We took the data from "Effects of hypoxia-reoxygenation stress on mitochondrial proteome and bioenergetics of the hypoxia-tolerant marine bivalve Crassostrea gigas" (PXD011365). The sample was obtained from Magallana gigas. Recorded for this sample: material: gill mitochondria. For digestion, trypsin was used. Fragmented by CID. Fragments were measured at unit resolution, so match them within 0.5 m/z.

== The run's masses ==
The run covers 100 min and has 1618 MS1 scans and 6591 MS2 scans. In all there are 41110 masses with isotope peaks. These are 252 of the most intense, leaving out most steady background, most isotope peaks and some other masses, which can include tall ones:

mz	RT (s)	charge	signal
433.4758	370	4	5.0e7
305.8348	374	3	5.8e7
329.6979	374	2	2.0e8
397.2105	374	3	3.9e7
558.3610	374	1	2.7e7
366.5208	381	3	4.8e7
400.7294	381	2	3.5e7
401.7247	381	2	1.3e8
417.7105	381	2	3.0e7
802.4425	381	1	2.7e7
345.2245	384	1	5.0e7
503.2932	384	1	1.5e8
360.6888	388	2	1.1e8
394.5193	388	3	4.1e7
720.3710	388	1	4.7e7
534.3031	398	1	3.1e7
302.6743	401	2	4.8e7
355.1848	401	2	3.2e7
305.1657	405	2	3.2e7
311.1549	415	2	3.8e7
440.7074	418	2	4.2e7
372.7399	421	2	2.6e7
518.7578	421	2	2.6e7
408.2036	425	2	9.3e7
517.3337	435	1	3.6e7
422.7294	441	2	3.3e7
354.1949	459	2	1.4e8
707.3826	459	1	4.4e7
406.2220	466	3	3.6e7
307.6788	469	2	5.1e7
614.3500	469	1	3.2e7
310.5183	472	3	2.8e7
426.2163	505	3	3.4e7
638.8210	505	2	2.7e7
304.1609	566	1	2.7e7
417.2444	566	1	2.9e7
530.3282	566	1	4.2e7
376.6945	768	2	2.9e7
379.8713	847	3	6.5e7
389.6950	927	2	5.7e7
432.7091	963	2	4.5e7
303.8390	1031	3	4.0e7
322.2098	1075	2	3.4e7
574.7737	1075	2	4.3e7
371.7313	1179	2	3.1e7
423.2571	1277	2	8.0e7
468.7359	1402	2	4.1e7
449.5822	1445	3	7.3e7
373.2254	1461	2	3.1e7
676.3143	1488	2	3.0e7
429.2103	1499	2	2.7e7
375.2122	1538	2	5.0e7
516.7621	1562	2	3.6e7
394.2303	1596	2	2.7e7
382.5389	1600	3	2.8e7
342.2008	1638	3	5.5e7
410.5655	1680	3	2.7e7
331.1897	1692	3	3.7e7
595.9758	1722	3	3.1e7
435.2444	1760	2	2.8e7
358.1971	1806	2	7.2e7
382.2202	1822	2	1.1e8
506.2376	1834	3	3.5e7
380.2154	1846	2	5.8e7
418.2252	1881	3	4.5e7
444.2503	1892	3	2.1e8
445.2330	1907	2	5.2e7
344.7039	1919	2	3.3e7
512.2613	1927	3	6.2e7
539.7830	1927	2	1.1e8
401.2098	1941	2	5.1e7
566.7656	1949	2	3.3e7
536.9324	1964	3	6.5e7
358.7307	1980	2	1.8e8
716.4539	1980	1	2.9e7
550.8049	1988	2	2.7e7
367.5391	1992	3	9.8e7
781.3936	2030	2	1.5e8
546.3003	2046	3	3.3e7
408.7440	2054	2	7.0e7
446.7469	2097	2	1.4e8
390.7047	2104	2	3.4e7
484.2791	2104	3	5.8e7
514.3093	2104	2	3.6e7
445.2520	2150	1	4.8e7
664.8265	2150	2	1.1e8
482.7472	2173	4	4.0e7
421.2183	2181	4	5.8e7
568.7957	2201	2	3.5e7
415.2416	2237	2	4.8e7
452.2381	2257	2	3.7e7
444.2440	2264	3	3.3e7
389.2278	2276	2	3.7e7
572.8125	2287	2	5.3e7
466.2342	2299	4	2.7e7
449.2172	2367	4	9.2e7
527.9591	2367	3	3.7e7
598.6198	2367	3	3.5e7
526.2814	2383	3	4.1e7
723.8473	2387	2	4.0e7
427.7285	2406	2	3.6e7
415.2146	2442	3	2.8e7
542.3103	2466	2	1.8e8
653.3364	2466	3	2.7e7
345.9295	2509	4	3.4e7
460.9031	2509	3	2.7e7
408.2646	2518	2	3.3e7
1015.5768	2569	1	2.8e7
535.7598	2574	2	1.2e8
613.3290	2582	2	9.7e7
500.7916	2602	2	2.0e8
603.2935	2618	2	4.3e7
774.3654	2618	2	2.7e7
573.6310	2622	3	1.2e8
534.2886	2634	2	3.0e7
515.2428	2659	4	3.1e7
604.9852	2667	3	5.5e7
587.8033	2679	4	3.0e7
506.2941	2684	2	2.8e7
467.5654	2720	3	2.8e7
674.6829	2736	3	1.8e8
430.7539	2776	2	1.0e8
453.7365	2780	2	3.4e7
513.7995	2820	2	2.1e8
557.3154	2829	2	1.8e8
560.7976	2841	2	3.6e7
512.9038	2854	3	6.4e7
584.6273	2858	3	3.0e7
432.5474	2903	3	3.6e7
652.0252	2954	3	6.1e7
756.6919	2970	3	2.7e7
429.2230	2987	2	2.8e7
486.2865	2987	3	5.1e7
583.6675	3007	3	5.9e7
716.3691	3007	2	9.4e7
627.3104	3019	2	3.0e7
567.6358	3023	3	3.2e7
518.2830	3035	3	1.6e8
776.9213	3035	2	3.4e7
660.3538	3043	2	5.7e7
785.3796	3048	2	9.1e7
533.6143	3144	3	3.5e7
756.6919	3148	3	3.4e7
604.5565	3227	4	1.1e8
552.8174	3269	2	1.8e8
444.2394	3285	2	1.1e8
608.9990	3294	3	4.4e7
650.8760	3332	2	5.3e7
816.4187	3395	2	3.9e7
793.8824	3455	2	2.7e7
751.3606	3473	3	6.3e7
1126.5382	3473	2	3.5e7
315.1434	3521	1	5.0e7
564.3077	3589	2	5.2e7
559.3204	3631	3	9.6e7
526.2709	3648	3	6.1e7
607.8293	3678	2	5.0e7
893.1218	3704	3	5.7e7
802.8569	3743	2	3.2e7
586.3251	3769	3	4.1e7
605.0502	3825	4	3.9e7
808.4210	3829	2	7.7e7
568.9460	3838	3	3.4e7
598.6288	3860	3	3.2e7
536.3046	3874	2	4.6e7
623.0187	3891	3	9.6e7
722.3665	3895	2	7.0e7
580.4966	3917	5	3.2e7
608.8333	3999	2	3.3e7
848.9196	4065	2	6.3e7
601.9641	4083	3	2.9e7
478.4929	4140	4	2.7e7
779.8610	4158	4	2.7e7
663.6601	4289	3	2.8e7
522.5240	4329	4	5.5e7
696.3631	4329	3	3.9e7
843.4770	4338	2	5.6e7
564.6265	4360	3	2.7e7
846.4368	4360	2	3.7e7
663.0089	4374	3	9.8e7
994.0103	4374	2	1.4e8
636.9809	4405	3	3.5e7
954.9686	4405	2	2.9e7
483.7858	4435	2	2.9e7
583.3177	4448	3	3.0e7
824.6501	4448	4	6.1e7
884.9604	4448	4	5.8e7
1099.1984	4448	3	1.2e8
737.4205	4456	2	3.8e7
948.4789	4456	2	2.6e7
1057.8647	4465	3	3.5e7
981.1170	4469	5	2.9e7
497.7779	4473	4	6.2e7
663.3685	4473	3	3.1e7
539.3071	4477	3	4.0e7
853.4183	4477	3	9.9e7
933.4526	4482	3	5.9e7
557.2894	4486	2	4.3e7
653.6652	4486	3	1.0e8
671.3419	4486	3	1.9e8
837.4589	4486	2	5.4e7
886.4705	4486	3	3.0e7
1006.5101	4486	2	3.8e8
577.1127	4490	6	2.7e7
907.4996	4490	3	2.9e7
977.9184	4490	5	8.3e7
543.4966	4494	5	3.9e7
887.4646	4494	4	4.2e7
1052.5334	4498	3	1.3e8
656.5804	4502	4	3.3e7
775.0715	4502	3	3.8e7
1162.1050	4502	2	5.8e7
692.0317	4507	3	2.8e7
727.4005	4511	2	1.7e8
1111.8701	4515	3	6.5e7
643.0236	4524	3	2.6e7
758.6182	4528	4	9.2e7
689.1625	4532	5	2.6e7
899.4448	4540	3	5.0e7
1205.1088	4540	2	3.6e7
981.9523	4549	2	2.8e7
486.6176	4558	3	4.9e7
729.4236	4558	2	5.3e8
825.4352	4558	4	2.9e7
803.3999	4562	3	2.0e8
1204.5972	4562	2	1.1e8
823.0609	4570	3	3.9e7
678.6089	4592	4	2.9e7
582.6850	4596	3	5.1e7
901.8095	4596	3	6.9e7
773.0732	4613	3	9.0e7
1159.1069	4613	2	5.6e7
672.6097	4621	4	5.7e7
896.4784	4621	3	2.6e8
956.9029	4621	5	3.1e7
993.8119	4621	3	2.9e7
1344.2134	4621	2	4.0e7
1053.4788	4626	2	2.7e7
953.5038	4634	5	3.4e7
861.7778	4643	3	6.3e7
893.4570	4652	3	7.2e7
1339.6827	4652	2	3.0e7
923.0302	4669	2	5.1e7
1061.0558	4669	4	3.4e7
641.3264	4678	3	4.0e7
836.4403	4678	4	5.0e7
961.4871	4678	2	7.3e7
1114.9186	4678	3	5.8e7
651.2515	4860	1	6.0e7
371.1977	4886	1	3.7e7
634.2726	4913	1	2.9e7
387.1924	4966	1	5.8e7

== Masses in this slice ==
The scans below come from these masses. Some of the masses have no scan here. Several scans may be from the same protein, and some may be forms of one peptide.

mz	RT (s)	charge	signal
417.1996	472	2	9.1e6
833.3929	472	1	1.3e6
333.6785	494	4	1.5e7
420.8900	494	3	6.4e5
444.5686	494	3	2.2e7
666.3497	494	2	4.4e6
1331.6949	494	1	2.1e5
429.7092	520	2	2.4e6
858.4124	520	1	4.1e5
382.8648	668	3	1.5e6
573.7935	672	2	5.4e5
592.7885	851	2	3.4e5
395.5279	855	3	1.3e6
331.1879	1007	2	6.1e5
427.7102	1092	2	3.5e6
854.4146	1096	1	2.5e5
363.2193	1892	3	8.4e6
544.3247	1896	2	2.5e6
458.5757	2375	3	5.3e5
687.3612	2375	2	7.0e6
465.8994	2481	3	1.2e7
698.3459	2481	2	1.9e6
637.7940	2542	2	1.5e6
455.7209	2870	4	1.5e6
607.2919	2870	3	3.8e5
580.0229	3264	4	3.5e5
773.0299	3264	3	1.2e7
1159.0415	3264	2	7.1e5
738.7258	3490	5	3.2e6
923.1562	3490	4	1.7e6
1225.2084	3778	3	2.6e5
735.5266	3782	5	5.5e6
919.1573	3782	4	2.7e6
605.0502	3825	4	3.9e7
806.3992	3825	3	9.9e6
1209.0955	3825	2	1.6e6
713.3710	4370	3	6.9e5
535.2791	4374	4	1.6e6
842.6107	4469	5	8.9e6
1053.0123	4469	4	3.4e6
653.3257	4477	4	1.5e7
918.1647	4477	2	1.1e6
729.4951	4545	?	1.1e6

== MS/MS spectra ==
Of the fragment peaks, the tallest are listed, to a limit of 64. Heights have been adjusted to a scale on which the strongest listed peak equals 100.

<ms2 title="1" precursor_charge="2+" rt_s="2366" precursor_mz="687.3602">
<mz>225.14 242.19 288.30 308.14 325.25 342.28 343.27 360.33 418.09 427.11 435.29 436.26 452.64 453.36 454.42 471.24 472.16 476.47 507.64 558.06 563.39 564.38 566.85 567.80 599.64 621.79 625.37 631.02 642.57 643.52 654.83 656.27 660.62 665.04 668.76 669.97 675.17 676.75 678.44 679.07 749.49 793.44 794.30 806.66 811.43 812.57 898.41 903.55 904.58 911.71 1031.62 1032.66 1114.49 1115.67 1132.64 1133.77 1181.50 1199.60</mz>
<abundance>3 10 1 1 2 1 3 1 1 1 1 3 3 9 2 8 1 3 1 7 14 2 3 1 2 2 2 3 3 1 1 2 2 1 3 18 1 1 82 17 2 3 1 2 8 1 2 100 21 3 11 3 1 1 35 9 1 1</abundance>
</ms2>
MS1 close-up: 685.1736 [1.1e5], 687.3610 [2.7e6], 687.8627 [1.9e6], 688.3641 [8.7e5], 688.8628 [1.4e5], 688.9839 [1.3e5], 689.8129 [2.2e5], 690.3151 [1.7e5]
Ions assigned:
| m/z | ion |
|---|---|
| 288.30 | y2 |
| 476.47 | y4 |
| 563.39 | y5 |
| 903.55 | y8 |
| 1031.62 | y9 |
| 1132.64 | y10 |
| 566.85 | y10++ |
| 631.02 | y11++ |
| 242.19 | b2 |
| 343.27 | b3 |
| 471.24 | b4 |
| 811.43 | b7 |
| 558.06 | y10-H2O++ |
| 621.79 | y11-H2O++ |
| 225.14 | b2-NH3 |
| 325.25 | b3-H2O |
| 453.36 | b4-H2O |
| 793.44 | b7-H2O |
| 678.44 | p-H2O++ |
| 454.42 | b4-H2O isotope |
| 472.16 | b4 isotope |
| 564.38 | y5 isotope |
| 794.30 | b7-H2O isotope |
| 812.57 | b7 isotope |
| 904.58 | y8 isotope |
| 1032.66 | y9 isotope |
| 1133.77 | y10 isotope |
Proposed peptide: IQTQPGWSSTLR (99%)
Protein: Phosphate carrier protein, mitochondrial (CGI_10012871, K1QYT5, Magallana gigas)

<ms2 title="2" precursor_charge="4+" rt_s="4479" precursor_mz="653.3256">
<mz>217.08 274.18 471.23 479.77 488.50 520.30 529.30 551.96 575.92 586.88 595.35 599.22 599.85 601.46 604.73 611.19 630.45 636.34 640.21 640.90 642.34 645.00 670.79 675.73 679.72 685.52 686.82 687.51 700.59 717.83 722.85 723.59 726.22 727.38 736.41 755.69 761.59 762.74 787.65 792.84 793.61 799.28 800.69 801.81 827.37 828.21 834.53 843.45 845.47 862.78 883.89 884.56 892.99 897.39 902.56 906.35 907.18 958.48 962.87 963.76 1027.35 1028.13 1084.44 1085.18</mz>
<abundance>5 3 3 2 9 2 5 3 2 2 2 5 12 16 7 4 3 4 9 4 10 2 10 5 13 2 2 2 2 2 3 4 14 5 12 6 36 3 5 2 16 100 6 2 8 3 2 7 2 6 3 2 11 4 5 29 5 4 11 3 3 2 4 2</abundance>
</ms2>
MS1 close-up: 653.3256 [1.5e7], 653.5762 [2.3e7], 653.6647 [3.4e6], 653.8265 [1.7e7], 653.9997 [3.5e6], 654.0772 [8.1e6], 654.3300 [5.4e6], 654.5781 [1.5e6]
Ions assigned:
| m/z | ion |
|---|---|
| 726.22 | y11++ |
| 761.59 | y12++ |
| 827.37 | y13++ |
| 906.35 | y15++ |
| 962.87 | y16++ |
| 642.34 | y16+++ |
| 217.08 | b2 |
| 958.48 | b9 |
Proposed peptide: SELNNEISAMATEIENLKEYRR (99%)
Protein: Tektin (A0A8W8N7D1, Magallana gigas)

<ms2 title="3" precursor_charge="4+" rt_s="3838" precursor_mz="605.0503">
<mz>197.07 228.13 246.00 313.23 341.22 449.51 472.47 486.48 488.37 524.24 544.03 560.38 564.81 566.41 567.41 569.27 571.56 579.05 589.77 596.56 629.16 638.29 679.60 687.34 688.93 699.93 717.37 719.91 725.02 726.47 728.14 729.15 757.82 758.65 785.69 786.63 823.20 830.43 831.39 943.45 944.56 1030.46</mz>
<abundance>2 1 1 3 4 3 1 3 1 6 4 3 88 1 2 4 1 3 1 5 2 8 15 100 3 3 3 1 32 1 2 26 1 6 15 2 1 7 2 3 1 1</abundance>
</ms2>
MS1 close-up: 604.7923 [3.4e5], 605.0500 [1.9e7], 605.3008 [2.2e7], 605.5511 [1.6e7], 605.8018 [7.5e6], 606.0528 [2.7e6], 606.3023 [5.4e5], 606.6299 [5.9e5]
Ions assigned:
| m/z | ion |
|---|---|
| 449.51 | y8++ |
| 679.60 | y12++ |
| 729.15 | y13++ |
| 486.48 | y13+++ |
| 785.69 | y14++ |
| 524.24 | y14+++ |
| 725.02 | y19+++ |
| 758.65 | y20+++ |
| 341.22 | b4-H2O |
| 717.37 | b7-H2O |
| 830.43 | b8-H2O |
| 943.45 | b9-H2O |
| 687.34 | y18+++ or b13-H2O++ |
| 944.56 | b9-H2O isotope |
Proposed peptide: SGTIFDNILVTDDEKHAEEVGK (99%)
Protein: Calreticulin (A0A8W8KPL5, Magallana gigas)

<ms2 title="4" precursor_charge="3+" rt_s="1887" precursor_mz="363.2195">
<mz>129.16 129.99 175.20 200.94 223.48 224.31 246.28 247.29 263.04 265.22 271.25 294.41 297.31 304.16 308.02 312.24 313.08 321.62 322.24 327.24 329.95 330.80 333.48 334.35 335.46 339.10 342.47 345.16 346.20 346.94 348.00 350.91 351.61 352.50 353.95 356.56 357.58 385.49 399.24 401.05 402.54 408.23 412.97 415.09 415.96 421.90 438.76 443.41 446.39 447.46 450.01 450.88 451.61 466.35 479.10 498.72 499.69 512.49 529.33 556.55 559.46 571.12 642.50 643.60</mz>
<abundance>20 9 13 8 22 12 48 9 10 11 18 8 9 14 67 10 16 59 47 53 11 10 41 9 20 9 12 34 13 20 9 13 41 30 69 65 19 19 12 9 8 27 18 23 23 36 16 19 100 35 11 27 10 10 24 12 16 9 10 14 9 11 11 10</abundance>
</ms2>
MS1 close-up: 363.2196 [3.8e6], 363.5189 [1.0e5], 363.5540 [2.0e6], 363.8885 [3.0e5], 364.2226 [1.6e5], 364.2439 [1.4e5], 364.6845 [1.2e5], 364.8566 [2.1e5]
Ions assigned:
| m/z | ion |
|---|---|
| 175.20 | y1 |
| 246.28 | y2 |
| 446.39 | y4 |
| 559.46 | y5 |
| 345.16 | y6++ |
| 529.33 | b5 |
| 265.22 | b5++ |
| 642.50 | b6 |
| 321.62 | b6++ |
| 421.90 | b8++ |
| 447.46 | y4 isotope |
Proposed peptide: LKASELSLAR (90%)
Protein: Tektin (A0A8W8N7D1, Magallana gigas)

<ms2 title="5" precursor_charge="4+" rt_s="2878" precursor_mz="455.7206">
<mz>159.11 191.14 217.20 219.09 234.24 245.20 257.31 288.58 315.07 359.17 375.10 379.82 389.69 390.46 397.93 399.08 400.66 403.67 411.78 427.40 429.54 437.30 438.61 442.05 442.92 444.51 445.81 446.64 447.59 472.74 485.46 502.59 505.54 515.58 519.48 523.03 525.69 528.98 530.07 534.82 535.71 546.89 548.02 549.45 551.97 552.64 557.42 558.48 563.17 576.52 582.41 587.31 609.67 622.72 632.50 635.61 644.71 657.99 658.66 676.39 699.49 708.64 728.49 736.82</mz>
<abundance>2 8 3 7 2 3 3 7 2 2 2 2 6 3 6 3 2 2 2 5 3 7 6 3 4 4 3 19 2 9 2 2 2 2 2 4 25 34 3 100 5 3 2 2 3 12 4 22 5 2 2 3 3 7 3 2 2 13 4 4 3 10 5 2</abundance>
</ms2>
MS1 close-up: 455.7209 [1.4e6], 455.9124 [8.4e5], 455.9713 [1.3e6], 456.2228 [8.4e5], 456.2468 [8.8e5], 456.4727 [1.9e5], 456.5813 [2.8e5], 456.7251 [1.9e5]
Ions assigned:
| m/z | ion |
|---|---|
| 657.99 | y12++ |
| 708.64 | y13++ |
| 472.74 | y13+++ |
| 534.82 | y14+++ |
| 219.09 | b2 |
| 191.14 | a2 |
| 446.64 | b8-H2O++ or b8-NH3++ |
| 558.48 | y15+++ or y5-H2O |
| 159.11 | W immonium |
Proposed peptide: FAWTAGKFYGDADKDK (95%)
Protein: Calreticulin (A0A8W8KPL5, Magallana gigas)

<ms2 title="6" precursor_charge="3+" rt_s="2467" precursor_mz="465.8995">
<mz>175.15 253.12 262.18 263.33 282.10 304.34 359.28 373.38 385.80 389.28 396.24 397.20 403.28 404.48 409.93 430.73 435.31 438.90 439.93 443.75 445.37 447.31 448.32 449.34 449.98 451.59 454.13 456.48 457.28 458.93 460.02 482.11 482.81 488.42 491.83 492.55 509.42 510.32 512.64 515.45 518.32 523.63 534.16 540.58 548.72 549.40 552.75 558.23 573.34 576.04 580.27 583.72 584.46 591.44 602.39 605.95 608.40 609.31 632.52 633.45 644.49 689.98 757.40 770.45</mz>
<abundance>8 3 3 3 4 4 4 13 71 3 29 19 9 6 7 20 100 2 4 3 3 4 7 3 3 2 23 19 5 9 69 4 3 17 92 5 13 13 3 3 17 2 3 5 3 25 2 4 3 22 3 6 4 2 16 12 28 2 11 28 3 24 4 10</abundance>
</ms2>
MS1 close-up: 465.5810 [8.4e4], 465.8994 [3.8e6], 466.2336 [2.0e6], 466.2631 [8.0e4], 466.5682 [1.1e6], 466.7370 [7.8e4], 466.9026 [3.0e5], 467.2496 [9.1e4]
Ions assigned:
| m/z | ion |
|---|---|
| 175.15 | y1 |
| 304.34 | y2 |
| 403.28 | y3 |
| 518.32 | y4 |
| 633.45 | y5 |
| 770.45 | y6 |
| 385.80 | y6++ |
| 435.31 | y7++ |
| 491.83 | y8++ |
| 549.40 | y9++ |
| 605.95 | y10++ |
| 439.93 | b8++ |
| 396.24 | b4-H2O |
| 509.42 | b5-H2O |
| 510.32 | b5-NH3 |
| 608.40 | b6-H2O |
| 373.38 | b7-H2O++ |
| 488.42 | b9-H2O++ |
| 602.39 | b11-H2O++ |
| 460.02 | p-H2O+++ |
| 609.31 | b6-H2O isotope |
Proposed peptide: QGIDLVHDDVER (99%)
Protein: Tektin (A0A8W8N7D1, Magallana gigas)

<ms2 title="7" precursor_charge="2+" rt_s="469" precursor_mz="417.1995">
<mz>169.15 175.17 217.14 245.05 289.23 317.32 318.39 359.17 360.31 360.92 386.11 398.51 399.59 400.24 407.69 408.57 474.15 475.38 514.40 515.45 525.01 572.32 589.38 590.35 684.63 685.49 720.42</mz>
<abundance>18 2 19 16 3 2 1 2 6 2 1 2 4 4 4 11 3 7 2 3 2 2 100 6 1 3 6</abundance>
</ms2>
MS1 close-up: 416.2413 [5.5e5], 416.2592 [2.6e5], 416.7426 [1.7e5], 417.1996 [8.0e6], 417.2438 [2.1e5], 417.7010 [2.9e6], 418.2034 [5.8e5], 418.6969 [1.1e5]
Ions assigned:
| m/z | ion |
|---|---|
| 175.17 | y1 |
| 289.23 | y2 |
| 360.31 | y3 |
| 475.38 | y4 |
| 589.38 | y5 |
| 720.42 | y6 |
| 245.05 | b2 |
| 359.17 | b3 |
| 474.15 | b4 |
| 217.14 | a2 |
| 408.57 | p-H2O++ |
| 590.35 | y5 isotope |
Proposed peptide: LMNDANR (99%)
Protein: Uncharacterized protein (A0A8W8M9W7, Magallana gigas)

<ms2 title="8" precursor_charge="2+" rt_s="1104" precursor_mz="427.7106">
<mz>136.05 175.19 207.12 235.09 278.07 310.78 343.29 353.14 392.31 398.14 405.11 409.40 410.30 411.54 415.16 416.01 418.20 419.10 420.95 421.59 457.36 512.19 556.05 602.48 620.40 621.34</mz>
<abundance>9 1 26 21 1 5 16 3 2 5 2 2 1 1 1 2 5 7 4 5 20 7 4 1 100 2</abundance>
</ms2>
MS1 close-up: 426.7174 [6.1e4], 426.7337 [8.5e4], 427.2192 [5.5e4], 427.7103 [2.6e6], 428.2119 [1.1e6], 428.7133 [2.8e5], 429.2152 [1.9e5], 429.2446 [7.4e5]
Ions assigned:
| m/z | ion |
|---|---|
| 175.19 | y1 |
| 343.29 | y3 |
| 457.36 | y4 |
| 620.40 | y5 |
| 310.78 | y5++ |
| 392.31 | y6++ |
| 235.09 | b2 |
| 398.14 | b3 |
| 512.19 | b4 |
| 207.12 | a2 |
| 136.05 | Y immonium |
| 621.34 | y5 isotope |
Proposed peptide: AYYNPAR (99%)
Protein: Tektin (A0A8W8N7D1, Magallana gigas)

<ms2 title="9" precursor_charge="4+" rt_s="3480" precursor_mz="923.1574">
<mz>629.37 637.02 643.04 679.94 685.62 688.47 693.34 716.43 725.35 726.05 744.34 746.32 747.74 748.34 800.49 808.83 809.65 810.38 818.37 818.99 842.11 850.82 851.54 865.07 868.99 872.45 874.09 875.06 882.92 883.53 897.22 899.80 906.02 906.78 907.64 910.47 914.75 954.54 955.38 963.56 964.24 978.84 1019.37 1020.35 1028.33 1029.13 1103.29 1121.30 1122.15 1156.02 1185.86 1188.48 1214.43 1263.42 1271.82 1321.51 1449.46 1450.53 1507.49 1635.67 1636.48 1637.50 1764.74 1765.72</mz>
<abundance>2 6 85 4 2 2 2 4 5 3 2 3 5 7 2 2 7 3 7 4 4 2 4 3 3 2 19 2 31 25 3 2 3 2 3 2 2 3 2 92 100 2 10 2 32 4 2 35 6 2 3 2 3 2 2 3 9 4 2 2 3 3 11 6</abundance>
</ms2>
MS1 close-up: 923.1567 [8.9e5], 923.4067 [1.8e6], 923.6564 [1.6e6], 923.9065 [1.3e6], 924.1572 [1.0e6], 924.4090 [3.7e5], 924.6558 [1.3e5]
Ions assigned:
| m/z | ion |
|---|---|
| 744.34 | y6 |
| 688.47 | y11++ |
| 963.56 | y16++ |
| 643.04 | y16+++ |
| 1028.33 | y17++ |
| 1121.30 | y18++ |
| 1185.86 | y19++ |
| 1271.82 | y21++ |
| 1449.46 | b12 |
| 725.35 | b12++ |
| 1635.67 | b13 |
| 818.37 | b13++ |
| 1764.74 | b14 |
| 882.92 | b14++ |
| 874.09 | b14-H2O++ |
| 1019.37 | y17-H2O++ or y17-NH3++ |
| 1450.53 | b12 isotope |
| 1765.72 | b14 isotope |
Proposed peptide: KPDDWDDEM[Oxidation]DGEWEPPQIDNPEYKGEWKPK (90%)
Protein: Calreticulin (A0A8W8KPL5, Magallana gigas)

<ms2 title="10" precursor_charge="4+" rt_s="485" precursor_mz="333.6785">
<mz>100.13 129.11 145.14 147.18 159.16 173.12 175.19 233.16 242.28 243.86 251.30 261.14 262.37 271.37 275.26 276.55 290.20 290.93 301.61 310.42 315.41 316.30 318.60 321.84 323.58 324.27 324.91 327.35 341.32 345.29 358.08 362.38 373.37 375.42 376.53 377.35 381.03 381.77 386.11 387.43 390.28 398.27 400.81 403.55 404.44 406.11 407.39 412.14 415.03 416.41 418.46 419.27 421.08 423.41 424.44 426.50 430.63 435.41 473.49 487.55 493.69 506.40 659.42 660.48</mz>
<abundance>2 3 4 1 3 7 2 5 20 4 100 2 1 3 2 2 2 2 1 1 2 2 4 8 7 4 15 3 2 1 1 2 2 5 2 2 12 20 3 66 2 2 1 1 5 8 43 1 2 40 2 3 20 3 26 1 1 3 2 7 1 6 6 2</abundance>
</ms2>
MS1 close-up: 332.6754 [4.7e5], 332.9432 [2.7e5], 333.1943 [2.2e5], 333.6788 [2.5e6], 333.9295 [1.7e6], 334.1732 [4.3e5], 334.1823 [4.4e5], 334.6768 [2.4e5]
Ions assigned:
| m/z | ion |
|---|---|
| 404.44 | y3 |
| 251.30 | y4++ |
| 423.41 | y7++ |
| 421.08 | y11+++ |
| 173.12 | b2 |
| 341.32 | b3-H2O |
| 407.39 | b8-H2O++ |
| 387.43 | y10+++ or y3-NH3 |
| 416.41 | b4 or b8++ |
| 159.16 | W immonium |
Proposed peptide: ATWGATKDPEKK (99%)
Protein: Calreticulin (A0A8W8KPL5, Magallana gigas)

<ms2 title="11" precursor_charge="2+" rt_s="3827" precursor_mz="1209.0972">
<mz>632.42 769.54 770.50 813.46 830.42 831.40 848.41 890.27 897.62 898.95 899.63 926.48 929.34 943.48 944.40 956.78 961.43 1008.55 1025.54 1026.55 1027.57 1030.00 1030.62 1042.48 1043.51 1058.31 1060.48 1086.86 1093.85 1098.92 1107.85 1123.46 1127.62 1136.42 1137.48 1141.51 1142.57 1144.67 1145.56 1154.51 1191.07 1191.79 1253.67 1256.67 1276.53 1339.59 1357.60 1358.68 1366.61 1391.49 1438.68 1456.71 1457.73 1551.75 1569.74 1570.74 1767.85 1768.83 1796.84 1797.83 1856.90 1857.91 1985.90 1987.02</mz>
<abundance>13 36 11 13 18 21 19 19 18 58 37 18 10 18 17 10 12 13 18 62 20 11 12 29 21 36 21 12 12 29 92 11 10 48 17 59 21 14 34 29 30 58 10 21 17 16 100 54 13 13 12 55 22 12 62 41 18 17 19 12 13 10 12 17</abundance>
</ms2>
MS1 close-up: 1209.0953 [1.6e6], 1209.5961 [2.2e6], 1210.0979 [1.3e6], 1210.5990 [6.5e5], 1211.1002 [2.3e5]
Ions assigned:
| m/z | ion |
|---|---|
| 632.42 | y6 |
| 769.54 | y7 |
| 897.62 | y8 |
| 1026.55 | y9 |
| 1141.51 | y10 |
| 1256.67 | y11 |
| 1357.60 | y12 |
| 1456.71 | y13 |
| 1569.74 | y14 |
| 1796.84 | y16 |
| 898.95 | y16++ |
| 1030.00 | y18++ |
| 848.41 | b8 |
| 961.43 | b9 |
| 1060.48 | b10 |
| 1276.53 | b12 |
| 1856.90 | b17 |
| 1985.90 | b18 |
| 1058.31 | b19++ |
| 1107.85 | b20++ |
| 1008.55 | y9-H2O |
| 1123.46 | y10-H2O |
| 1339.59 | y12-H2O |
| 1438.68 | y13-H2O |
| 1551.75 | y14-H2O |
| 830.42 | b8-H2O |
| 831.40 | b8-NH3 |
| 943.48 | b9-H2O |
| 1042.48 | b10-H2O |
| 1144.67 | b11-NH3 |
| 1767.85 | b16-H2O |
| 770.50 | y7 isotope |
| 1027.57 | y9 isotope |
| 1142.57 | y10 isotope |
| 1358.68 | y12 isotope |
| 1457.73 | y13 isotope |
| 1570.74 | y14 isotope |
| 1797.83 | y16 isotope |
| 1857.91 | b17 isotope |
| 1987.02 | b18 isotope |
Proposed peptide: SGTIFDNILVTDDEKHAEEVGK (99%)
Protein: Calreticulin (A0A8W8KPL5, Magallana gigas)

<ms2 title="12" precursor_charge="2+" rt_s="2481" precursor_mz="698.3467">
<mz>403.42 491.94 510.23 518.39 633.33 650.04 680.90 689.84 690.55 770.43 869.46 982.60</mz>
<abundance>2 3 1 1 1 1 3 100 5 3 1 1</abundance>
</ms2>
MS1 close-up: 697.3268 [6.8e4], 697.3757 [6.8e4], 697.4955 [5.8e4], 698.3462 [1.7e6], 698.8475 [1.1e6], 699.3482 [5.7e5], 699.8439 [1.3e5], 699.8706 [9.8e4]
Same neutral mass as scan 6, in a different charge state and at about the same time. Recurring here: scan 6's y4, y5, y6 and y8++.
Ions assigned:
| m/z | ion |
|---|---|
| 518.39 | y4 |
| 633.33 | y5 |
| 770.43 | y6 |
| 491.94 | y8++ |
Proposed peptide: QGIDLVHDDVER (99%)
Protein: Tektin (A0A8W8N7D1, Magallana gigas)

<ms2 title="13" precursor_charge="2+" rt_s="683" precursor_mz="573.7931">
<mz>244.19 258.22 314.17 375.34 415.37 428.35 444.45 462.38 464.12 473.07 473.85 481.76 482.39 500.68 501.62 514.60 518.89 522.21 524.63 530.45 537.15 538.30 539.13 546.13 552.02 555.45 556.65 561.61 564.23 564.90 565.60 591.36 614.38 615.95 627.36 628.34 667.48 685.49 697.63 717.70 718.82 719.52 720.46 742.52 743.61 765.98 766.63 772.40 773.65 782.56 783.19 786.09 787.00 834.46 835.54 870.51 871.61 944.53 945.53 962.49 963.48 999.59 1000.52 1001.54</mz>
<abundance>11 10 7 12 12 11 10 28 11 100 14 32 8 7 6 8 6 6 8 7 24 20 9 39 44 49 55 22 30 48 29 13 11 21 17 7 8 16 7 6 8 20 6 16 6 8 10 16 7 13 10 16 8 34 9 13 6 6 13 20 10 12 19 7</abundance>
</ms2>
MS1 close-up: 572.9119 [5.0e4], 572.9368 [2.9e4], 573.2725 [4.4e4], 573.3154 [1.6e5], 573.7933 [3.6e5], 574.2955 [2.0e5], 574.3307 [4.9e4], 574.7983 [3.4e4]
Ions assigned:
| m/z | ion |
|---|---|
| 375.34 | y3 |
| 462.38 | y4 |
| 591.36 | y5 |
| 719.52 | y6 |
| 834.46 | y7 |
| 962.49 | y8 |
| 481.76 | y8++ |
| 428.35 | b4 |
| 685.49 | b6 |
| 772.40 | b7 |
| 1000.52 | b9 |
| 944.53 | y8-H2O |
| 945.53 | y8-NH3 |
| 667.48 | b6-H2O |
| 564.90 | p-H2O++ |
| 720.46 | y6 isotope |
| 835.54 | y7 isotope |
| 963.48 | y8 isotope |
| 1001.54 | b9 isotope |
Proposed peptide: AIQDKESPMK (99%)
Protein: Tektin (A0A8W8N7D1, Magallana gigas)

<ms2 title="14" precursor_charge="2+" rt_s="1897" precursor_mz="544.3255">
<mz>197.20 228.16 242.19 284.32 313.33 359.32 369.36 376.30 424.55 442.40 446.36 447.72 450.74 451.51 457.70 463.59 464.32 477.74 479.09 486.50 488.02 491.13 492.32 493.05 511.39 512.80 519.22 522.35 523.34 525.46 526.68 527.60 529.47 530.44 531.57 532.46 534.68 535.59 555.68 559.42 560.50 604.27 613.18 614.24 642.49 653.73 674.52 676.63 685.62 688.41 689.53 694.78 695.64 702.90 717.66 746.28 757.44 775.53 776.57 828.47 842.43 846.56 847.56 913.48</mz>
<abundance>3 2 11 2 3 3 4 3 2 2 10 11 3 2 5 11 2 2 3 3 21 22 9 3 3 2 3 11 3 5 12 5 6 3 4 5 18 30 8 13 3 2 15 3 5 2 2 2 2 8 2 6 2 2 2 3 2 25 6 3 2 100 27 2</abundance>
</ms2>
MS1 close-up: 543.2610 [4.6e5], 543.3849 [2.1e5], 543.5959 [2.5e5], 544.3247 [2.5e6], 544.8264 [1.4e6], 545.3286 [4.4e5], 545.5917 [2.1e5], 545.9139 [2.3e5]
The same neutral mass as scan 4, at another charge and at about the same time. The peaks in common include that scan's b5, b6, y4 and y5.
Ions assigned:
| m/z | ion |
|---|---|
| 359.32 | y3 |
| 446.36 | y4 |
| 559.42 | y5 |
| 688.41 | y6 |
| 775.53 | y7 |
| 846.56 | y8 |
| 488.02 | y9++ |
| 242.19 | b2 |
| 313.33 | b3 |
| 529.47 | b5 |
| 642.49 | b6 |
| 757.44 | y7-H2O |
| 828.47 | y8-H2O |
| 511.39 | b5-H2O |
| 535.59 | p-H2O++ |
| 560.50 | y5 isotope |
| 689.53 | y6 isotope |
| 776.57 | y7 isotope |
| 847.56 | y8 isotope |
Proposed peptide: LKASELSLAR (99%)
Protein: Tektin (A0A8W8N7D1, Magallana gigas)

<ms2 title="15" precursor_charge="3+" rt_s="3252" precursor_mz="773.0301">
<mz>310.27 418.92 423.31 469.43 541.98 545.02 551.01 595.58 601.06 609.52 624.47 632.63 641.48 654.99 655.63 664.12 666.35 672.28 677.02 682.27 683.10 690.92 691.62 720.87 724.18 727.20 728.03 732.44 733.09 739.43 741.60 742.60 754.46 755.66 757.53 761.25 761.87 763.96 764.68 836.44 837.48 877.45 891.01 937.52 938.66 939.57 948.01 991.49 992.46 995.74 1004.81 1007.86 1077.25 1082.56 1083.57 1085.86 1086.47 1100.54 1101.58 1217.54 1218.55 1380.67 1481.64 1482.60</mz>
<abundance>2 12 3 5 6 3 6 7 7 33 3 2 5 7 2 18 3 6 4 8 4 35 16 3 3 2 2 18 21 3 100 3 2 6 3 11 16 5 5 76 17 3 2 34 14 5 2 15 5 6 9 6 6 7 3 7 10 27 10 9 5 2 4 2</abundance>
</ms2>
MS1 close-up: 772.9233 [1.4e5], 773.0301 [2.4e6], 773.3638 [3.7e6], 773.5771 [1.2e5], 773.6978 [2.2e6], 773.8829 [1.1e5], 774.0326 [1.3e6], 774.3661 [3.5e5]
Ions assigned:
| m/z | ion |
|---|---|
| 310.27 | y2 |
| 624.47 | y5 |
| 739.43 | y6 |
| 836.44 | y7 |
| 418.92 | y7++ |
| 937.52 | y8 |
| 469.43 | y8++ |
| 1100.54 | y9 |
| 551.01 | y9++ |
| 664.12 | y11++ |
| 720.87 | y12++ |
| 877.45 | b7 |
| 991.49 | b8 |
| 545.02 | b9++ |
| 1217.54 | b10 |
| 609.52 | b10++ |
| 1380.67 | b11 |
| 690.92 | b11++ |
| 1481.64 | b12 |
| 741.60 | b12++ |
| 1004.81 | b17++ |
| 1086.47 | b18++ |
| 1082.56 | y9-H2O |
| 732.44 | b12-H2O++ |
| 733.09 | b12-NH3++ |
| 837.48 | y7 isotope |
| 938.66 | y8 isotope |
| 992.46 | b8 isotope |
| 1083.57 | y9-H2O isotope |
| 1101.58 | y9 isotope |
| 1218.55 | b10 isotope |
| 1482.60 | b12 isotope |
Proposed peptide: WVHPEIDNPEYTPDSNLYK (99%)
Protein: Calreticulin (A0A8W8KPL5, Magallana gigas)

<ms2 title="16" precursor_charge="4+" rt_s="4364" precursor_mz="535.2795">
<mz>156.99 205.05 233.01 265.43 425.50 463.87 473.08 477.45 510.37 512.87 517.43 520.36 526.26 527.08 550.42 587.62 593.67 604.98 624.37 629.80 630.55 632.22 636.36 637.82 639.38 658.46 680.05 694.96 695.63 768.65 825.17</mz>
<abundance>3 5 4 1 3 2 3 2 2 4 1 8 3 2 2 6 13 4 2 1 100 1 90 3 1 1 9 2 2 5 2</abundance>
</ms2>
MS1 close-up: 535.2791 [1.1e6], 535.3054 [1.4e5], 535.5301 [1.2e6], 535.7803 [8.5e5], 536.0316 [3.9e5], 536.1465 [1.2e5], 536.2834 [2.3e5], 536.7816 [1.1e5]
Ions assigned:
| m/z | ion |
|---|---|
| 658.46 | y5 |
| 425.50 | y10+++ |
| 694.96 | y11++ |
| 768.65 | y12++ |
| 512.87 | y12+++ |
| 825.17 | y13++ |
| 550.42 | y13+++ |
| 593.67 | y14+++ |
| 636.36 | y15+++ |
| 680.05 | y16+++ |
| 233.01 | b2 |
| 473.08 | b4-NH3 |
| 205.05 | a2 |
Proposed peptide: TMQEIFDMEKNIELLRK (99%)
Protein: Tektin (A0A8W8N7D1, Magallana gigas)

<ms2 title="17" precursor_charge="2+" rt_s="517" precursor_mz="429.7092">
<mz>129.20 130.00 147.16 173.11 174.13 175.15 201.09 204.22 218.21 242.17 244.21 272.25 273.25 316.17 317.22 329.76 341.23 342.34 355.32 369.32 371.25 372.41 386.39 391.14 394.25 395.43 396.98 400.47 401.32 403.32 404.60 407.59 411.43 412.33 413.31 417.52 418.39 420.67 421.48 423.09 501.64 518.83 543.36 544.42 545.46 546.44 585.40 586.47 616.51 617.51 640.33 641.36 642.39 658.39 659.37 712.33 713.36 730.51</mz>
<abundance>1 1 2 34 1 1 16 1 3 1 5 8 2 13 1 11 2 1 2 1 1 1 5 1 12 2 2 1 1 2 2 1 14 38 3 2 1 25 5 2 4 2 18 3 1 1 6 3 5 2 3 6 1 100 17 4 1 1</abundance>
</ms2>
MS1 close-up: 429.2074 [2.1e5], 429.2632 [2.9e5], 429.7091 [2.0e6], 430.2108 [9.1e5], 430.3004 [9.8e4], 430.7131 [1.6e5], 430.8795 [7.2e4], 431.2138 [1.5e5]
Ions assigned:
| m/z | ion |
|---|---|
| 218.21 | y2 |
| 412.33 | y4 |
| 543.36 | y5 |
| 272.25 | y5++ |
| 658.39 | y6 |
| 329.76 | y6++ |
| 386.39 | y7++ |
| 201.09 | b2 |
| 316.17 | b3 |
| 712.33 | b7 |
| 394.25 | y4-H2O |
| 640.33 | y6-H2O |
| 173.11 | a2 |
| 420.67 | p-H2O++ |
| 395.43 | y4-H2O isotope |
| 413.31 | y4 isotope |
| 544.42 | y5 isotope |
| 659.37 | y6 isotope |
| 713.36 | b7 isotope |
Proposed peptide: SLDMGHAK (99%)
Protein: Tektin (A0A8W8N7D1, Magallana gigas)

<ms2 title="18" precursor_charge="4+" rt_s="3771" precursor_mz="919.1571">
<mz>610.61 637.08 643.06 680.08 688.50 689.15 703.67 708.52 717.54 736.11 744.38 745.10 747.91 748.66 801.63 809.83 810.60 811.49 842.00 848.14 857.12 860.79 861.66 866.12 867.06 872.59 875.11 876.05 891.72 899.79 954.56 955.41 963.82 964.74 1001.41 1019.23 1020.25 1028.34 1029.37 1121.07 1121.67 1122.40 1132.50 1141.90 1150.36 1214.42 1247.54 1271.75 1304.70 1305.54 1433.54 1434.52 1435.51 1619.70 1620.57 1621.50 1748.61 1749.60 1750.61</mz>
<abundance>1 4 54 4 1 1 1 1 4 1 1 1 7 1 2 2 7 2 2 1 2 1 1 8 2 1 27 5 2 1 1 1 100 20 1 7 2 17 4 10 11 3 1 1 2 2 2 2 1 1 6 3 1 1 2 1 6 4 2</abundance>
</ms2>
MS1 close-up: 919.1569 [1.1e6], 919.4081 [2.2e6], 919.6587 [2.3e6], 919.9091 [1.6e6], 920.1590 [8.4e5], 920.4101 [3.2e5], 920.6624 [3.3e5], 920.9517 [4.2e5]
Against scan 9, the neutral mass is about 16.00 Da lighter. The peaks in common include that scan's y16++, y16+++, y17++, y18++ and y21++. Moved by the same mass, divided by the ion's charge: that scan's b12 to 1433.54, b12++ to 717.54, b13++ to 810.60, b14 to 1748.61, b14++ to 875.11.
Ions assigned:
| m/z | ion |
|---|---|
| 963.82 | y16++ |
| 643.06 | y16+++ |
| 1028.34 | y17++ |
| 1121.07 | y18++ |
| 747.91 | y18+++ |
| 809.83 | y20+++ |
| 1271.75 | y21++ |
| 1433.54 | b12 |
| 717.54 | b12++ |
| 810.60 | b13++ |
| 1748.61 | b14 |
| 875.11 | b14++ |
| 1019.23 | y17-H2O++ |
| 1434.52 | b12 isotope |
| 1749.60 | b14 isotope |
Proposed peptide: KPDDWDDEMDGEWEPPQIDNPEYKGEWKPK (90%)
Protein: Calreticulin (A0A8W8KPL5, Magallana gigas)

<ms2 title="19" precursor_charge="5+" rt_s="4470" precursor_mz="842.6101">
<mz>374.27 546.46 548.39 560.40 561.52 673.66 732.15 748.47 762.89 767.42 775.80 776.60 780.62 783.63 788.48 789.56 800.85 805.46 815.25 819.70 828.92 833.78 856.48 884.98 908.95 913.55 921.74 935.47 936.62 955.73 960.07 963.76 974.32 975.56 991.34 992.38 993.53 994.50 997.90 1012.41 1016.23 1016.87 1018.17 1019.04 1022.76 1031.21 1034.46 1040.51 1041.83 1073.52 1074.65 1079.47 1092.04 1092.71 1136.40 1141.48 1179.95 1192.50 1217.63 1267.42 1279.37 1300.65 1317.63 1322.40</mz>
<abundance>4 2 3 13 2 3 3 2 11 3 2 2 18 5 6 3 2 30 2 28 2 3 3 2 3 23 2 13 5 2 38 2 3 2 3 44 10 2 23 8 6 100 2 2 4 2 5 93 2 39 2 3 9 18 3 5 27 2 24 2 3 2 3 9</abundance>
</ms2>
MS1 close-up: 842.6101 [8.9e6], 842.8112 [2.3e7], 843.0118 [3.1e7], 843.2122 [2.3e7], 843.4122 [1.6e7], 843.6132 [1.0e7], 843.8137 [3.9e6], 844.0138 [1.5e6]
Ions assigned:
| m/z | ion |
|---|---|
| 374.27 | y3 |
| 560.40 | y4 |
| 788.48 | y6 |
| 935.47 | y7 |
| 992.38 | y8 |
| 546.46 | y9++ |
| 783.63 | b13++ |
| 960.07 | b24+++ |
| 997.90 | b25+++ |
| 1016.87 | b26+++ |
| 1073.52 | b28+++ |
| 1179.95 | b31+++ |
| 1217.63 | b32+++ |
| 1040.51 | b18++ or b27+++ |
| 1322.40 | b34+++ or y23++ |
| 561.52 | y4 isotope |
| 789.56 | y6 isotope |
| 936.62 | y7 isotope |
| 993.53 | y8 isotope |
Proposed peptide: GKWVHPEIDNPEYTPDSNLYKYDDIGAVGFDLWQVK (99%)
Protein: Calreticulin (A0A8W8KPL5, Magallana gigas)

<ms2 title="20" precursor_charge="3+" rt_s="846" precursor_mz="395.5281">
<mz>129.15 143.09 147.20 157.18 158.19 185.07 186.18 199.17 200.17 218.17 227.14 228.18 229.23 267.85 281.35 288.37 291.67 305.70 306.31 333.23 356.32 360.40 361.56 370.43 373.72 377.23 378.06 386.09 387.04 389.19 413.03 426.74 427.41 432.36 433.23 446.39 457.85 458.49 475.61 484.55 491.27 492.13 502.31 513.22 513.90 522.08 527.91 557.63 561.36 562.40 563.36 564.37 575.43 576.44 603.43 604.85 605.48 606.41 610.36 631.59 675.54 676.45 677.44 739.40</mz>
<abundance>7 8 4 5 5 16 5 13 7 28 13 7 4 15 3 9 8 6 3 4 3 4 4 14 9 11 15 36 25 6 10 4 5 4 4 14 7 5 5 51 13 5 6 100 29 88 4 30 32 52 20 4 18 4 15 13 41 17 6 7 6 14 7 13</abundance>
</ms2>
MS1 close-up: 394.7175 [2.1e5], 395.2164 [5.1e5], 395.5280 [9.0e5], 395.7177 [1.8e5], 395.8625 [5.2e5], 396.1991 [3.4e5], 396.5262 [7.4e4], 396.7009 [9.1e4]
Ions assigned:
| m/z | ion |
|---|---|
| 147.20 | y1 |
| 218.17 | y2 |
| 333.23 | y3 |
| 446.39 | y4 |
| 575.43 | y5 |
| 288.37 | y5++ |
| 457.85 | y8++ |
| 522.08 | y9++ |
| 557.63 | y10++ |
| 143.09 | b2 |
| 610.36 | b6 |
| 739.40 | b7 |
| 370.43 | b7++ |
| 426.74 | b8++ |
| 484.55 | b9++ |
| 129.15 | y1-H2O |
| 576.44 | y5 isotope |
Proposed peptide: AAQHAMEIDAK (99%)
Protein: Tektin (A0A8W8N7D1, Magallana gigas)

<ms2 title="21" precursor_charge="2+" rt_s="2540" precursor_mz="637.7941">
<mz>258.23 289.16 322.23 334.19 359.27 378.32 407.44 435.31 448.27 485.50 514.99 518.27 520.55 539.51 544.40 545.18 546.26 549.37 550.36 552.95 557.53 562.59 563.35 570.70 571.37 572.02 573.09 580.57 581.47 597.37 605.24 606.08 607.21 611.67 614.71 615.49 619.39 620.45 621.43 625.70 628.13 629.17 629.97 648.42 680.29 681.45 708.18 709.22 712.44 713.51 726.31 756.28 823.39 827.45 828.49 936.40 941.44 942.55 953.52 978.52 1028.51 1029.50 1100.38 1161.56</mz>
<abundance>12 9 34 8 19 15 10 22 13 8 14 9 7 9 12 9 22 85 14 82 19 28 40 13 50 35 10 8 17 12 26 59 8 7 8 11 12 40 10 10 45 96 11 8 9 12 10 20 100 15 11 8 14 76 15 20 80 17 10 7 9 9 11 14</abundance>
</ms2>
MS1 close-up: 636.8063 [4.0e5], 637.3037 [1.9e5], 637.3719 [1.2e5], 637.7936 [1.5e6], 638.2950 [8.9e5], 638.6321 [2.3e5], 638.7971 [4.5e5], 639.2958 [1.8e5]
Ions assigned:
| m/z | ion |
|---|---|
| 322.23 | y2 |
| 435.31 | y3 |
| 549.37 | y4 |
| 712.44 | y5 |
| 827.45 | y6 |
| 941.44 | y7 |
| 552.95 | y8++ |
| 1161.56 | y9 |
| 581.47 | y9++ |
| 334.19 | b3 |
| 448.27 | b4 |
| 563.35 | b5 |
| 726.31 | b6 |
| 953.52 | b8 |
| 546.26 | b5-NH3 |
| 823.39 | b7-NH3 |
| 936.40 | b8-NH3 |
| 629.17 | p-H2O++ |
| 550.36 | y4 isotope |
| 713.51 | y5 isotope |
| 828.49 | y6 isotope |
| 942.55 | y7 isotope |
Proposed peptide: LGYNDYNIM[Oxidation]R (99%)
Protein: Tektin (A0A8W8N7D1, Magallana gigas)

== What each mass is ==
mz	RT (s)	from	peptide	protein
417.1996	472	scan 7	LMNDANR	Uncharacterized protein (A0A8W8M9W7)
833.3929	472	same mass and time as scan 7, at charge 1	LMNDANR	Uncharacterized protein (A0A8W8M9W7)
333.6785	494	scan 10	ATWGATKDPEKK	Calreticulin (A0A8W8KPL5)
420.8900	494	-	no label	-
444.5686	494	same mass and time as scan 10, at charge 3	ATWGATKDPEKK	Calreticulin (A0A8W8KPL5)
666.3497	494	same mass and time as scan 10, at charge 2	ATWGATKDPEKK	Calreticulin (A0A8W8KPL5)
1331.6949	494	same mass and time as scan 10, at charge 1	ATWGATKDPEKK	Calreticulin (A0A8W8KPL5)
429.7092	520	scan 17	SLDMGHAK	Tektin (A0A8W8N7D1)
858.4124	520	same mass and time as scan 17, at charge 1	SLDMGHAK	Tektin (A0A8W8N7D1)
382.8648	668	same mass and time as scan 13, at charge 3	AIQDKESPMK	Tektin (A0A8W8N7D1)
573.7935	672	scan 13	AIQDKESPMK	Tektin (A0A8W8N7D1)
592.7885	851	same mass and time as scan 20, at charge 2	AAQHAMEIDAK	Tektin (A0A8W8N7D1)
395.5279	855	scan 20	AAQHAMEIDAK	Tektin (A0A8W8N7D1)
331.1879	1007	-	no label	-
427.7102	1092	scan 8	AYYNPAR	Tektin (A0A8W8N7D1)
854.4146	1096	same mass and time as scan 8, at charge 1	AYYNPAR	Tektin (A0A8W8N7D1)
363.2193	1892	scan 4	LKASELSLAR	Tektin (A0A8W8N7D1)
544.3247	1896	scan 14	LKASELSLAR	Tektin (A0A8W8N7D1)
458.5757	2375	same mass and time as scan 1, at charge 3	IQTQPGWSSTLR	Phosphate carrier protein, mitochondrial (K1QYT5)
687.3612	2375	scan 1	IQTQPGWSSTLR	Phosphate carrier protein, mitochondrial (K1QYT5)
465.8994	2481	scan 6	QGIDLVHDDVER	Tektin (A0A8W8N7D1)
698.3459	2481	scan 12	QGIDLVHDDVER	Tektin (A0A8W8N7D1)
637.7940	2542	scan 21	LGYNDYNIM[Oxidation]R	Tektin (A0A8W8N7D1)
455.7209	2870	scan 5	FAWTAGKFYGDADKDK	Calreticulin (A0A8W8KPL5)
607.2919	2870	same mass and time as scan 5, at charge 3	FAWTAGKFYGDADKDK	Calreticulin (A0A8W8KPL5)
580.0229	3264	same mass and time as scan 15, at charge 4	WVHPEIDNPEYTPDSNLYK	Calreticulin (A0A8W8KPL5)
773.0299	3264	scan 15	WVHPEIDNPEYTPDSNLYK	Calreticulin (A0A8W8KPL5)
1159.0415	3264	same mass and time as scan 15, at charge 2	WVHPEIDNPEYTPDSNLYK	Calreticulin (A0A8W8KPL5)
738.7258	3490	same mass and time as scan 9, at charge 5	KPDDWDDEM[Oxidation]DGEWEPPQIDNPEYKGEWKPK	Calreticulin (A0A8W8KPL5)
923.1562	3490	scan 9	KPDDWDDEM[Oxidation]DGEWEPPQIDNPEYKGEWKPK	Calreticulin (A0A8W8KPL5)
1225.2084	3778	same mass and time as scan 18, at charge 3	KPDDWDDEMDGEWEPPQIDNPEYKGEWKPK	Calreticulin (A0A8W8KPL5)
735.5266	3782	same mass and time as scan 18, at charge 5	KPDDWDDEMDGEWEPPQIDNPEYKGEWKPK	Calreticulin (A0A8W8KPL5)
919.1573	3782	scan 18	KPDDWDDEMDGEWEPPQIDNPEYKGEWKPK	Calreticulin (A0A8W8KPL5)
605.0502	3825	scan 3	SGTIFDNILVTDDEKHAEEVGK	Calreticulin (A0A8W8KPL5)
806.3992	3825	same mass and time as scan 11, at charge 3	SGTIFDNILVTDDEKHAEEVGK	Calreticulin (A0A8W8KPL5)
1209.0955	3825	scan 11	SGTIFDNILVTDDEKHAEEVGK	Calreticulin (A0A8W8KPL5)
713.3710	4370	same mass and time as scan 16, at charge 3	TMQEIFDMEKNIELLRK	Tektin (A0A8W8N7D1)
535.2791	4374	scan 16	TMQEIFDMEKNIELLRK	Tektin (A0A8W8N7D1)
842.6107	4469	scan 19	GKWVHPEIDNPEYTPDSNLYKYDDIGAVGFDLWQVK	Calreticulin (A0A8W8KPL5)
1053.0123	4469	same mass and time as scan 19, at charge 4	GKWVHPEIDNPEYTPDSNLYKYDDIGAVGFDLWQVK	Calreticulin (A0A8W8KPL5)
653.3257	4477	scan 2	SELNNEISAMATEIENLKEYRR	Tektin (A0A8W8N7D1)
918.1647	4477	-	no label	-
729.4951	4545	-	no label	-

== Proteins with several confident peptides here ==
- Scans 2, 4, 6, 8, 12, 13, 14, 16, 17, 20 and 21: 9 peptides of Tektin (A0A8W8N7D1, Magallana gigas). These scans cover residues 4-13, 46-60, 177-198, 225-236, 268-278, 387-413 and 457-466 of its 514 residues.
- Scans 3, 5, 9, 10, 11, 15, 18 and 19: 6 peptides of Calreticulin (A0A8W8KPL5, Magallana gigas). These scans cover residues 76-91, 277-306 and 315-384 of its 442 residues.